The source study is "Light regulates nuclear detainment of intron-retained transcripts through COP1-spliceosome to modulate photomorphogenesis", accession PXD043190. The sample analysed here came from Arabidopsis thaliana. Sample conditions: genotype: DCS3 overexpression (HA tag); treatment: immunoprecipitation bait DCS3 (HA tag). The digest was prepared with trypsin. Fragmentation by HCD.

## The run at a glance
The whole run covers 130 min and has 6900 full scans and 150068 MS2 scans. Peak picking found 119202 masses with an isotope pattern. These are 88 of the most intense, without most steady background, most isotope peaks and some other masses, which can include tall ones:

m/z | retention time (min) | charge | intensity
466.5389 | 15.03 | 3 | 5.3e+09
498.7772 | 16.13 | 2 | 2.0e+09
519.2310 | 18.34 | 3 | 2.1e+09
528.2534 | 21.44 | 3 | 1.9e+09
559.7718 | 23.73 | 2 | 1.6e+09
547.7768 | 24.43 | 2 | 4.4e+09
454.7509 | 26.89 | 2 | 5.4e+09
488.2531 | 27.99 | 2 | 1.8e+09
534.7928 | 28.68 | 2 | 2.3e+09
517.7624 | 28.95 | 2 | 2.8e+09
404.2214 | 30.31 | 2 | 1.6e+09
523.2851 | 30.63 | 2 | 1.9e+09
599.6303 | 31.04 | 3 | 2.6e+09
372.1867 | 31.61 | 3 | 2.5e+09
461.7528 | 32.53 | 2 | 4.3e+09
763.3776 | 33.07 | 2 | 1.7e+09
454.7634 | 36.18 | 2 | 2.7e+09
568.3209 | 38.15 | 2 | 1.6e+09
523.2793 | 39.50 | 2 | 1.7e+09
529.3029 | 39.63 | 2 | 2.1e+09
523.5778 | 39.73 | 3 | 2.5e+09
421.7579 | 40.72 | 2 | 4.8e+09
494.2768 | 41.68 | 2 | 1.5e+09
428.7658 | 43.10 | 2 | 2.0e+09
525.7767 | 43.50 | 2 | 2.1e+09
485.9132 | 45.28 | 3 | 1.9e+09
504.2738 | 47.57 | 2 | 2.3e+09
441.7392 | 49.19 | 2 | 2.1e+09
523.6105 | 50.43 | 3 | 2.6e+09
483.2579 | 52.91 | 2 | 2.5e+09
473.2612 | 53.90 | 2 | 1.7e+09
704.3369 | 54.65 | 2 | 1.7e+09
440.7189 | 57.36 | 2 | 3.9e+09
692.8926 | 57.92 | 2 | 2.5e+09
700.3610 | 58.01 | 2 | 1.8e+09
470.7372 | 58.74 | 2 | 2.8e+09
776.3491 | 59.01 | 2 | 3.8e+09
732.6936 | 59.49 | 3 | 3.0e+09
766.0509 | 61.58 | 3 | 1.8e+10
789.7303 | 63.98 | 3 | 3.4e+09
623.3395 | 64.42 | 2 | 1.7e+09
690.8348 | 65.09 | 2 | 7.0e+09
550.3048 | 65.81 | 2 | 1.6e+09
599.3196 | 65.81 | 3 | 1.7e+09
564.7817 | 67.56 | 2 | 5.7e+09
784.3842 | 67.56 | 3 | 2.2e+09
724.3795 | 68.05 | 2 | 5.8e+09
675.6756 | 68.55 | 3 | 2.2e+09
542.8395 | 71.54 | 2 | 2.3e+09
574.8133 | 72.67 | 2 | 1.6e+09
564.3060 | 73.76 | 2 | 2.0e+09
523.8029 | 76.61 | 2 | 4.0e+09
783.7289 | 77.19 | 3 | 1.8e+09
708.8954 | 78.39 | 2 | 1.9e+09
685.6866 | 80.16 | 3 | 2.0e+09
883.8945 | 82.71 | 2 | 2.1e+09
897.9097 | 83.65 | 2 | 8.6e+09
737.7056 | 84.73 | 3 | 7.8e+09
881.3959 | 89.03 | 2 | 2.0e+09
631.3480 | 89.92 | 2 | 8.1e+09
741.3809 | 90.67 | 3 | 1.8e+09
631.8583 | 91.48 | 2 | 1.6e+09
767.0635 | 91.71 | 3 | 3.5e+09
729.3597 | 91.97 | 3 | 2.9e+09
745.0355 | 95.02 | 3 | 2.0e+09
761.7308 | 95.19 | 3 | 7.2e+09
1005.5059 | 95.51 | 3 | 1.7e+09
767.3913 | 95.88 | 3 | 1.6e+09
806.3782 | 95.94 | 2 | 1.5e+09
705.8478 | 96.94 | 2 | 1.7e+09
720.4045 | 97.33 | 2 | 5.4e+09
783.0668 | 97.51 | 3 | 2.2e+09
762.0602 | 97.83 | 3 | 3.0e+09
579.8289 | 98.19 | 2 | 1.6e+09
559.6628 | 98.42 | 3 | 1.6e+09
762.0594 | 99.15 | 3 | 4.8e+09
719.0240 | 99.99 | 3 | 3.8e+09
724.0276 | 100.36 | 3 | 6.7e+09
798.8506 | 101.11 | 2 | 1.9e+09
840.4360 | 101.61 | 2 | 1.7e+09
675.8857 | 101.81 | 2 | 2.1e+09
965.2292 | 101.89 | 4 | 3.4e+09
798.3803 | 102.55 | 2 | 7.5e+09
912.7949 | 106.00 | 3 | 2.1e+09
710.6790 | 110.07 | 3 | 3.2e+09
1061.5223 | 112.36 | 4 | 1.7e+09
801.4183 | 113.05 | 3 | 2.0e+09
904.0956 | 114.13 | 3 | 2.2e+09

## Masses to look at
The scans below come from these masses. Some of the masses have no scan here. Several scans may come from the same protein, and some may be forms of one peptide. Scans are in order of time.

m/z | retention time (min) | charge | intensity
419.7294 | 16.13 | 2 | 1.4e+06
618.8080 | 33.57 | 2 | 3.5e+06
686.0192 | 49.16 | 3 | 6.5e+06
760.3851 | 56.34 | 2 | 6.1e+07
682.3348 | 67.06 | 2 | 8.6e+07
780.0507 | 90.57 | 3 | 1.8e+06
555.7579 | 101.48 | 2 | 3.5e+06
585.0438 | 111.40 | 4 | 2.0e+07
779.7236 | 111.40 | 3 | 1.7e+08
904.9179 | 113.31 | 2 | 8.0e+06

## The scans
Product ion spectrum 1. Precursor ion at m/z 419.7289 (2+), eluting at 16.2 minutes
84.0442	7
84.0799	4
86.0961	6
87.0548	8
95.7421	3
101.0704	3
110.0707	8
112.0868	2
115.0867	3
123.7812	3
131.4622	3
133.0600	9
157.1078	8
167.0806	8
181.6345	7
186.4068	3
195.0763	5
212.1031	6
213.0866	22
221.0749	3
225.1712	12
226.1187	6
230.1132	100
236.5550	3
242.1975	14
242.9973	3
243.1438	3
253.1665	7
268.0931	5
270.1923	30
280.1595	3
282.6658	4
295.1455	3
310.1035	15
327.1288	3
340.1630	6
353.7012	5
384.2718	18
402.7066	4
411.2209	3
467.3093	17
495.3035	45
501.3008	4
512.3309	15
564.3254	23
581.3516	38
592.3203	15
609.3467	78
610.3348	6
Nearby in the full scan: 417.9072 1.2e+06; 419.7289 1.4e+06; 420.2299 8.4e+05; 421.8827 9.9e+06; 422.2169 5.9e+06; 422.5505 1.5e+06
Leading candidate: RLPQNPN 0.95
Source protein: DExH-box ATP-dependent RNA helicase DExH12 (BRR2A, Q9SYP1) (or a close relative)
Annotated peaks:
133.06,y1
230.11,y2
270.19,b2
495.30,b4
609.35,b5
353.70,b6^2+
212.10,y2-H2O
213.09,y2-NH3
327.13,y3-NH3
253.17,b2-NH3
592.32,b5-NH3
242.20,a2
467.31,a4
581.35,a5
411.22,parent-NH3^2+
226.12,int PQ
340.16,int PQN
84.04,imm(Q-NH3)
86.10,imm(L/I)
87.05,imm(N)
101.07,imm(Q)
112.09,imm(R-NH3)

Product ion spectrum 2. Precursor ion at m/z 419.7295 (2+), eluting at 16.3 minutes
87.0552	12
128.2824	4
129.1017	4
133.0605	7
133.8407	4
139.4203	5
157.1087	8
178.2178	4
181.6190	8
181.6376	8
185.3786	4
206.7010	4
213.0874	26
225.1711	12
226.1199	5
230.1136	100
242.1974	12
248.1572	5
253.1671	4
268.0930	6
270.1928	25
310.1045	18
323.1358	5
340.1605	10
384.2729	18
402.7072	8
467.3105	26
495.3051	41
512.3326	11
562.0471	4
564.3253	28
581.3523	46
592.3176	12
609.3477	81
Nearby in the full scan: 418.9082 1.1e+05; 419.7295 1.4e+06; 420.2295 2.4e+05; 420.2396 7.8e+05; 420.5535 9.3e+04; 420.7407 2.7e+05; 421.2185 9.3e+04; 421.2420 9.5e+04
The same precursor as scan 1 and at about the same time. Shared peaks include scan 1's b2, b4, b5, y1 and y2.
Leading candidate: RLPQNPN 0.95
Source protein: DExH-box ATP-dependent RNA helicase DExH12 (BRR2A, Q9SYP1) (or a close relative)
Annotated peaks:
133.06,y1
230.11,y2
270.19,b2
495.31,b4
248.16,b4^2+
609.35,b5
213.09,y2-NH3
253.17,b2-NH3
592.32,b5-NH3
242.20,a2
467.31,a4
581.35,a5
226.12,int PQ
340.16,int PQN
87.06,imm(N)

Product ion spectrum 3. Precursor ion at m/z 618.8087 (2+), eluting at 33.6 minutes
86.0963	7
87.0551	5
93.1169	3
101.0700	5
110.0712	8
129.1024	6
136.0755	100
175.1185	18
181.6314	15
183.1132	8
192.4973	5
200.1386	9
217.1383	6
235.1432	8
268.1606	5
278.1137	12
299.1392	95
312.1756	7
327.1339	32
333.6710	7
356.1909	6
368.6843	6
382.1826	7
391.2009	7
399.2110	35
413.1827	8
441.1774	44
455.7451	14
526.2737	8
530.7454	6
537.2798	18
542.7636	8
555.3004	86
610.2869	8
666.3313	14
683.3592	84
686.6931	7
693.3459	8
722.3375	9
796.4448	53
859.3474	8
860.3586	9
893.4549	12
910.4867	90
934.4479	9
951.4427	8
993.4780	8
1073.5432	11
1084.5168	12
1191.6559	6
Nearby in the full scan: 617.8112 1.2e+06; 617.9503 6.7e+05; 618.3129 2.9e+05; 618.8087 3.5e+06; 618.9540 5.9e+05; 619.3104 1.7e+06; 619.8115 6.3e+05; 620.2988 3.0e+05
Leading candidate: YYNLQGVSHR 0.99
Source protein: DExH-box ATP-dependent RNA helicase DExH12 (BRR2A, Q9SYP1)
Annotated peaks:
175.12,y1
312.18,y2
399.21,y3
555.30,y5
683.36,y6
796.44,y7
910.49,y8
455.75,y8^2+
1073.54,y9
537.28,y9^2+
327.13,b2
441.18,b3
382.18,y3-NH3
666.33,y6-NH3
333.67,y6-NH3^2+
893.45,y8-NH3
299.14,a2
413.18,a3
278.11,int YN
356.19,int NLQ
391.20,int YNL
86.10,imm(L/I)
87.06,imm(N)
101.07,imm(Q)
110.07,imm(H)
136.08,imm(Y)

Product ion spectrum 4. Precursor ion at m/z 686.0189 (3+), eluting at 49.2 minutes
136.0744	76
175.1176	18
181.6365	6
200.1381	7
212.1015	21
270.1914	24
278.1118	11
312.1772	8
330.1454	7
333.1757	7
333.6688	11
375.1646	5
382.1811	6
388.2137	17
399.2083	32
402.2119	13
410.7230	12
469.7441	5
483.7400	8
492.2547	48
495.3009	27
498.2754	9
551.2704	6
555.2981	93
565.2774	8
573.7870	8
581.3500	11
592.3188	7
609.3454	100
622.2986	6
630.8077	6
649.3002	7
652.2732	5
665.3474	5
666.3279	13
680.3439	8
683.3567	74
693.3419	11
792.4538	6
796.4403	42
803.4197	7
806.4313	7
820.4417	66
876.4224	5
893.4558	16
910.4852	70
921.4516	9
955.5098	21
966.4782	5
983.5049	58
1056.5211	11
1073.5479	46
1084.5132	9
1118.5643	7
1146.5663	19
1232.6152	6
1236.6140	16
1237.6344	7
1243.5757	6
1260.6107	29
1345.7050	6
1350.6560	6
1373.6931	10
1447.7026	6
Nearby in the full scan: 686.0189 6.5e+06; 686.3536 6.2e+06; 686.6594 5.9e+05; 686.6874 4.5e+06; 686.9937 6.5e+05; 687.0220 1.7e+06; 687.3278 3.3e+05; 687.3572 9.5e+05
Relative to scan 3, the neutral mass is about 819.43 Da heavier. Shared peaks include that scan's y1, y2, y3, y5, y6, y7, y8 and y9. Moved by the same mass: that scan's b2 to 1146.57 (b9 here), b3 to 1260.61 (b10 here).
Leading candidate: RLPQNPNYYNLQGVSHR 0.99
Source protein: DExH-box ATP-dependent RNA helicase DExH12 (BRR2A, Q9SYP1)
Annotated peaks:
175.12,y1
312.18,y2
399.21,y3
498.28,y4
555.30,y5
683.36,y6
796.44,y7
910.49,y8
1073.55,y9
1236.61,y10
1350.66,y11
1447.70,y12
270.19,b2
495.30,b4
609.35,b5
820.44,b7
410.72,b7^2+
983.50,b8
492.25,b8^2+
1146.57,b9
573.79,b9^2+
1260.61,b10
630.81,b10^2+
1373.69,b11
382.18,y3-NH3
665.35,y6-H2O
666.33,y6-NH3
333.18,y6-H2O^2+
333.67,y6-NH3^2+
893.46,y8-NH3
1056.52,y9-NH3
592.32,b5-NH3
803.42,b7-NH3
402.21,b7-NH3^2+
966.48,b8-NH3
483.74,b8-NH3^2+
565.28,b9-NH3^2+
1243.58,b10-NH3
622.30,b10-NH3^2+
581.35,a5
955.51,a8
1118.56,a9
1232.62,a10
1345.71,a11
680.34,parent-NH3^3+
212.10,int NP
278.11,int NY
375.16,int PNY
652.27,int PNYYN
136.07,imm(Y)

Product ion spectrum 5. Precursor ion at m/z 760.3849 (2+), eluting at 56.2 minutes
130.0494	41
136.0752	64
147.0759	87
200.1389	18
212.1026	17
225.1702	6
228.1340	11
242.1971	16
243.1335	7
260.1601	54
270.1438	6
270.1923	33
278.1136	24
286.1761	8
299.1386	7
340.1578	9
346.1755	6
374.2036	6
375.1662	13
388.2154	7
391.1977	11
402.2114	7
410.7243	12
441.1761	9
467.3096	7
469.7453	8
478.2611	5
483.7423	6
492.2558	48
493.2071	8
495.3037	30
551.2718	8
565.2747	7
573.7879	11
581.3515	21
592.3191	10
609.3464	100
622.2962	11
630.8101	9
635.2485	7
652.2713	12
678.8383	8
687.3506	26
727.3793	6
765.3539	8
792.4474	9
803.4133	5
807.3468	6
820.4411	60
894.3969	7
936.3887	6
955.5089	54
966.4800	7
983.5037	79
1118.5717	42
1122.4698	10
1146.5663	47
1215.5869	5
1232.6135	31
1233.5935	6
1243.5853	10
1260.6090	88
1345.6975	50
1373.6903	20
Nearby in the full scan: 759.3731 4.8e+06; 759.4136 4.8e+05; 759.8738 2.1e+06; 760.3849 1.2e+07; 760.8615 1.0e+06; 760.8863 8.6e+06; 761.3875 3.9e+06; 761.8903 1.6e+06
Relative to scan 4, the neutral mass is about 536.28 Da lighter. The peaks in common include that scan's b7^2+, b8, b8^2+, b9, b9^2+, b10, b10^2+ and b11. Moved by the same mass: scan 4's y6 to 147.08 (y1 here), y7 to 260.16 (y2 here), y8 to 374.20 (y3 here).
Leading candidate: RLPQNPNYYNLQ 0.99
Source protein: DExH-box ATP-dependent RNA helicase DExH12 (BRR2A, Q9SYP1)
Annotated peaks:
147.08,y1
260.16,y2
374.20,y3
270.19,b2
495.30,b4
609.35,b5
820.44,b7
410.72,b7^2+
983.50,b8
492.26,b8^2+
1146.57,b9
573.79,b9^2+
1260.61,b10
630.81,b10^2+
1373.69,b11
687.35,b11^2+
130.05,y1-NH3
243.13,y2-NH3
894.40,y7-NH3
592.32,b5-NH3
803.41,b7-NH3
402.21,b7-NH3^2+
966.48,b8-NH3
483.74,b8-NH3^2+
565.27,b9-NH3^2+
1243.59,b10-NH3
622.30,b10-NH3^2+
678.84,b11-NH3^2+
242.20,a2
467.31,a4
581.35,a5
792.45,a7
955.51,a8
1118.57,a9
1232.61,a10
1345.70,a11
200.14,int NL-CO
212.10,int NP
228.13,int NL
278.11,int NY
375.17,int PNY
391.20,int YNL
441.18,int NYY
652.27,int PNYYN
765.35,int PNYYNL
136.08,imm(Y)

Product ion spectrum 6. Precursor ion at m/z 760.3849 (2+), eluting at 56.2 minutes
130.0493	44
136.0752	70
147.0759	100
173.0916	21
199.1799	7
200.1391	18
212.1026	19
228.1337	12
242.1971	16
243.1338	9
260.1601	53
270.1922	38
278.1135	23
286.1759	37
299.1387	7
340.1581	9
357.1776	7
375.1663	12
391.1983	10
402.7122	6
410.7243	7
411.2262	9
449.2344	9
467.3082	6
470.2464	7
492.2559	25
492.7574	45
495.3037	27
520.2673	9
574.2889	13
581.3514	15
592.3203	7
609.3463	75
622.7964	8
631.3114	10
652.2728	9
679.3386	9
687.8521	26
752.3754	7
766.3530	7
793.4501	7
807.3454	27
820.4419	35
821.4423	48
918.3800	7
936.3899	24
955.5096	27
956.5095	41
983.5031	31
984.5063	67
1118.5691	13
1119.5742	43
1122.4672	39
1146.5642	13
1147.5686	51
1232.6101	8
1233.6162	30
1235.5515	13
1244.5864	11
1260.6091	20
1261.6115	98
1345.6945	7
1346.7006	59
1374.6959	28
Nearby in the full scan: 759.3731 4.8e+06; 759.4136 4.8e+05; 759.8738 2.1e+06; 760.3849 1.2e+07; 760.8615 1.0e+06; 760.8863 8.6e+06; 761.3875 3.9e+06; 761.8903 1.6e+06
The same precursor as scan 5 and at about the same time. Shared peaks include scan 5's b7, b7^2+, b8, b8^2+, b9, b10, y1 and y2.
Leading candidate: RLPQNPNYYNLQ 0.99
Source protein: DExH-box ATP-dependent RNA helicase DExH12 (BRR2A, Q9SYP1)
Annotated peaks:
147.08,y1
260.16,y2
270.19,b2
495.30,b4
609.35,b5
820.44,b7
410.72,b7^2+
983.50,b8
492.26,b8^2+
1146.56,b9
1260.61,b10
130.05,y1-NH3
243.13,y2-NH3
357.18,y3-NH3
592.32,b5-NH3
242.20,a2
467.31,a4
581.35,a5
955.51,a8
1118.57,a9
1232.61,a10
340.16,int PQN
375.17,int PNY
391.20,int YNL
652.27,int PNYYN
136.08,imm(Y)

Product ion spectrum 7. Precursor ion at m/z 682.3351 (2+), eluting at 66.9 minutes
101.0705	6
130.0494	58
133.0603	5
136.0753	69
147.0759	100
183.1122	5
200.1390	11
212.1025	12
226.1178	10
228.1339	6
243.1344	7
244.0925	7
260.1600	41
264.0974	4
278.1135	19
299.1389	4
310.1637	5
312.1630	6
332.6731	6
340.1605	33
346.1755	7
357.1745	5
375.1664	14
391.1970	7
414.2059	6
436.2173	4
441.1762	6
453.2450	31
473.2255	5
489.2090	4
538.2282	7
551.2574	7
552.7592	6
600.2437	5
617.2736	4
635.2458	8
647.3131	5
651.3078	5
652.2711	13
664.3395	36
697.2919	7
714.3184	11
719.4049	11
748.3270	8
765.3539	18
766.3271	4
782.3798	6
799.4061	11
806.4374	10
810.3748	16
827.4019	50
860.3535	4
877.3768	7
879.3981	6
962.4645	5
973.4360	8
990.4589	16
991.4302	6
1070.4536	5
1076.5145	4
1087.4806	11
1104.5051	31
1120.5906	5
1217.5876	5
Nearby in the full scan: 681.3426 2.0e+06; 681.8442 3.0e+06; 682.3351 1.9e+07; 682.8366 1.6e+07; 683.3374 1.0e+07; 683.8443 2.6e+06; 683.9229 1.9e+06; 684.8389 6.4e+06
Compared with scan 5, this peptide measures about 156.10 Da lighter. The peaks in common include scan 5's y1 and y2. Shifted by that mass: scan 5's b5 to 453.25 (b4 here), b7 to 664.34 (b6 here), b8 to 827.40 (b7 here), b9 to 990.46 (b8 here), b10 to 1104.51 (b9 here).
Leading candidate: LPQNPNYYNLQ 0.98
Source protein: DExH-box ATP-dependent RNA helicase DExH12 (BRR2A, Q9SYP1)
Annotated peaks:
147.08,y1
260.16,y2
453.25,b4
664.34,b6
827.40,b7
990.46,b8
1104.51,b9
1217.59,b10
130.05,y1-NH3
243.13,y2-NH3
357.17,y3-NH3
436.22,b4-NH3
647.31,b6-NH3
810.37,b7-NH3
973.44,b8-NH3
1087.48,b9-NH3
799.41,a7
962.46,a8
1076.51,a9
200.14,int NL-CO
212.10,int NP
226.12,int PQ
228.13,int NL
278.11,int NY
340.16,int PQN
375.17,int PNY
391.20,int YNL
441.18,int NYY
489.21,int NPNY
538.23,int PNYY
551.26,int PQNPN
652.27,int PNYYN
714.32,int PQNPNY
765.35,int PNYYNL
101.07,imm(Q)
136.08,imm(Y)

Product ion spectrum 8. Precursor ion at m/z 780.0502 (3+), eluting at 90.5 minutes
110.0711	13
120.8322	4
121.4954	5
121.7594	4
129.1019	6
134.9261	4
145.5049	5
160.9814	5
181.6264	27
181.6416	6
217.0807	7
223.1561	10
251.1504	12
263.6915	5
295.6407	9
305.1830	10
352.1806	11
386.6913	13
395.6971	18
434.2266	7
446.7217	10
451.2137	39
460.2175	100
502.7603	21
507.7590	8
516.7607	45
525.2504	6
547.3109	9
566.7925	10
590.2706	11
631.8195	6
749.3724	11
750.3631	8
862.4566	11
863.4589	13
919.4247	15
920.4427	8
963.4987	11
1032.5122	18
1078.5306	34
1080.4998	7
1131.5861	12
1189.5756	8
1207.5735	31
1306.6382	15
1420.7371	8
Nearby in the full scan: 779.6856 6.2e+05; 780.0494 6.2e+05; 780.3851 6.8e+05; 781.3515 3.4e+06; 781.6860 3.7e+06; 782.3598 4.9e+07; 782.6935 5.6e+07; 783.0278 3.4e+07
Leading candidate: HLSDHLSELVEN[Deamidated]TLSDLEASK 0.99
Source protein: DExH-box ATP-dependent RNA helicase DExH12 (BRR2A, Q9SYP1)
Annotated peaks:
305.18,y3
434.23,y4
547.31,y5
749.37,y7
862.46,y8
963.50,y9
1078.53,y10
1207.57,y11
1306.64,y12
251.15,b2
590.27,b5
295.64,b5^2+
352.18,b6^2+
395.70,b7^2+
919.42,b8
460.22,b8^2+
1032.51,b9
516.76,b9^2+
1131.59,b10
129.10,y1-H2O
1189.58,y11-H2O
386.69,b7-H2O^2+
451.21,b8-H2O^2+
507.76,b9-H2O^2+
223.16,a2
217.08,int SE
110.07,imm(H)

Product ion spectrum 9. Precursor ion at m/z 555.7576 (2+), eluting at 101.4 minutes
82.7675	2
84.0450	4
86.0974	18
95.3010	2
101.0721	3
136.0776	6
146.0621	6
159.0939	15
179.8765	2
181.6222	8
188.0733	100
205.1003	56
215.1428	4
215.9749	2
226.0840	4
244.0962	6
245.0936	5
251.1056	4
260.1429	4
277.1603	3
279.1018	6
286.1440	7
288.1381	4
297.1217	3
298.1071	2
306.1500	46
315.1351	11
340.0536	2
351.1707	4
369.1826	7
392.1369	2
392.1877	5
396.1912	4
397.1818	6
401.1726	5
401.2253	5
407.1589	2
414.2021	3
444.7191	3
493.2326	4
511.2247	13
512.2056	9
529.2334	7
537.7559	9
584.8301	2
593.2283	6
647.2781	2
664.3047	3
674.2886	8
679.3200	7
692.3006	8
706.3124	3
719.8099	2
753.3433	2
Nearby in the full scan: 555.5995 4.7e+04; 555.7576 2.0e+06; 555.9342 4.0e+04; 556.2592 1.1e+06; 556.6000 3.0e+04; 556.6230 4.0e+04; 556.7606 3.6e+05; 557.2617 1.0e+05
Leading candidate: QDAVDYLTW 0.99
Source protein: DExH-box ATP-dependent RNA helicase DExH12 (BRR2A, Q9SYP1) (or a close relative)
Annotated peaks:
205.10,y1
306.15,y2
244.10,b2
315.14,b3
414.20,b4
529.23,b5
692.30,b6
288.14,y2-H2O
401.23,y3-H2O
679.32,y5-H2O
226.08,b2-H2O
297.12,b3-H2O
298.11,b3-NH3
396.19,b4-H2O
397.18,b4-NH3
511.22,b5-H2O
512.21,b5-NH3
674.29,b6-H2O
101.07,a1
664.30,a6
215.14,int LT
251.11,int DY-CO
277.16,int YL
279.10,int DY
286.14,int DAV
392.19,int DYL
401.17,int DAVD
84.05,imm(Q-NH3)
86.10,imm(L/I)
136.08,imm(Y)
159.09,imm(W)

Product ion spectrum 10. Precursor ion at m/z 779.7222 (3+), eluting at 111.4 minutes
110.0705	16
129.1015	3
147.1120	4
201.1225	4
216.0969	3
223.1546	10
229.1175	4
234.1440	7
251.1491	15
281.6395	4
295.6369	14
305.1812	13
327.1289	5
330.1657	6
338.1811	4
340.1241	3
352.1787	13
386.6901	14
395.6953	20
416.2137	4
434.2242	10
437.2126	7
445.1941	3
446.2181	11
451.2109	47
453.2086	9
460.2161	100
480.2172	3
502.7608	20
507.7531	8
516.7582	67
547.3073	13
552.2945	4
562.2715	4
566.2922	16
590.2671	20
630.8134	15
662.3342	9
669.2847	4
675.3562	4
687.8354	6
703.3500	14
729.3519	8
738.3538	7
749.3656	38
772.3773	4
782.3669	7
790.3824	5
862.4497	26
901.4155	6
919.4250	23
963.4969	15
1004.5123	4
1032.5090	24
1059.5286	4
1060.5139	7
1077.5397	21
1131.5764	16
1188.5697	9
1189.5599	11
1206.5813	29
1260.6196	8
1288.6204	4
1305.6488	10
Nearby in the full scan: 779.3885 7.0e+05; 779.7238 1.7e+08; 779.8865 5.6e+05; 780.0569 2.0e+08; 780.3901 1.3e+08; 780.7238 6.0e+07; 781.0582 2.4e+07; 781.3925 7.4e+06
Relative to scan 8, the neutral mass is about 0.98 Da lighter. Shared peaks include scan 8's b9^2+, b10, y3, y4, y5, y7, y8 and y9. Shifted by that mass: scan 8's y10 to 1077.54, y11 to 1206.58, y12 to 1305.65.
Leading candidate: HLSDHLSELVENTLSDLEASK 0.99
Source protein: DExH-box ATP-dependent RNA helicase DExH12 (BRR2A, Q9SYP1)
Annotated peaks:
147.11,y1
234.14,y2
305.18,y3
434.22,y4
547.31,y5
662.33,y6
749.37,y7
862.45,y8
963.50,y9
1077.54,y10
1206.58,y11
1305.65,y12
251.15,b2
338.18,b3
453.21,b4
590.27,b5
295.64,b5^2+
703.35,b6
352.18,b6^2+
790.38,b7
395.70,b7^2+
919.43,b8
460.22,b8^2+
1032.51,b9
516.76,b9^2+
1131.58,b10
566.29,b10^2+
1260.62,b11
630.81,b11^2+
687.84,b12^2+
738.35,b13^2+
129.10,y1-H2O
416.21,y4-H2O
1059.53,y10-H2O
1060.51,y10-NH3
1188.57,y11-H2O
1189.56,y11-NH3
1288.62,y12-NH3
772.38,b7-H2O
386.69,b7-H2O^2+
901.42,b8-H2O
451.21,b8-H2O^2+
507.75,b9-H2O^2+
729.35,b13-H2O^2+
223.15,a2
562.27,a5
675.36,a6
1004.51,a9
201.12,int LS
216.10,int NT
229.12,int VE
330.17,int LSE
340.12,int SDH
445.19,int SDLE
110.07,imm(H)

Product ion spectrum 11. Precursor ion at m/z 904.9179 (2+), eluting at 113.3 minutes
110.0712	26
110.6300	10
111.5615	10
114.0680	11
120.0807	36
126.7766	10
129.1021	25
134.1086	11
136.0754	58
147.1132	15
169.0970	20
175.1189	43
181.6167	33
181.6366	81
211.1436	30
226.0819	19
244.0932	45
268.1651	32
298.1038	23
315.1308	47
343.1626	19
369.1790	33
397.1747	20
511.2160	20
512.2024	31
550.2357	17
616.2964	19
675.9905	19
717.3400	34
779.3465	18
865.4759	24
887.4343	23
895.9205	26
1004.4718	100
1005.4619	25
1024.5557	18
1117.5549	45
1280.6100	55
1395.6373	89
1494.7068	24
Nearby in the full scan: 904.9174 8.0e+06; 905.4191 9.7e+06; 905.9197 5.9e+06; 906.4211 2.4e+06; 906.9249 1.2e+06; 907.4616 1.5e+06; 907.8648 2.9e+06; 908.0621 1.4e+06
Relative to scan 9, this peptide measures about 698.32 Da heavier. The peaks in common include scan 9's b2 and b3. Shifted by that mass: that scan's y2 to 1004.47 (y7 here).
Leading candidate: QDAVDYLTWTFMYR 0.99
Source protein: DExH-box ATP-dependent RNA helicase DExH12 (BRR2A, Q9SYP1)
Annotated peaks:
175.12,y1
616.30,y4
717.34,y5
1004.47,y7
1117.55,y8
1280.61,y9
1395.64,y10
1494.71,y11
244.09,b2
315.13,b3
226.08,b2-H2O
298.10,b3-NH3
397.17,b4-NH3
511.22,b5-H2O
512.20,b5-NH3
895.92,parent-H2O^2+
120.08,imm(F)
136.08,imm(Y)

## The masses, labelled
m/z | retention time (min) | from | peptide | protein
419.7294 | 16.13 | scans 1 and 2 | RLPQNPN | BRR2A (or a close relative)
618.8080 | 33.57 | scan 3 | YYNLQGVSHR | BRR2A
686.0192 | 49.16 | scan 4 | RLPQNPNYYNLQGVSHR | BRR2A
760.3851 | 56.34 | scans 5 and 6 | RLPQNPNYYNLQ | BRR2A
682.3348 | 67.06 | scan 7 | LPQNPNYYNLQ | BRR2A
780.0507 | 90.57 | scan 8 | HLSDHLSELVEN[Deamidated]TLSDLEASK | BRR2A
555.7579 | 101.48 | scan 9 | QDAVDYLTW | BRR2A (or a close relative)
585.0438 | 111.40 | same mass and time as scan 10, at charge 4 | HLSDHLSELVENTLSDLEASK | BRR2A
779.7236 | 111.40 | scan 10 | HLSDHLSELVENTLSDLEASK | BRR2A
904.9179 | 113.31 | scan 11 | QDAVDYLTWTFMYR | BRR2A

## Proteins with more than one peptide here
- Scans 1, 2, 3, 4, 5, 6, 7, 8, 9, 10 and 11: 8 peptides of DExH-box ATP-dependent RNA helicase DExH12 (BRR2A, Q9SYP1). These scans cover residues 1776-1827 of its 2171 residues. 2 of the peptides could also come from a close relative.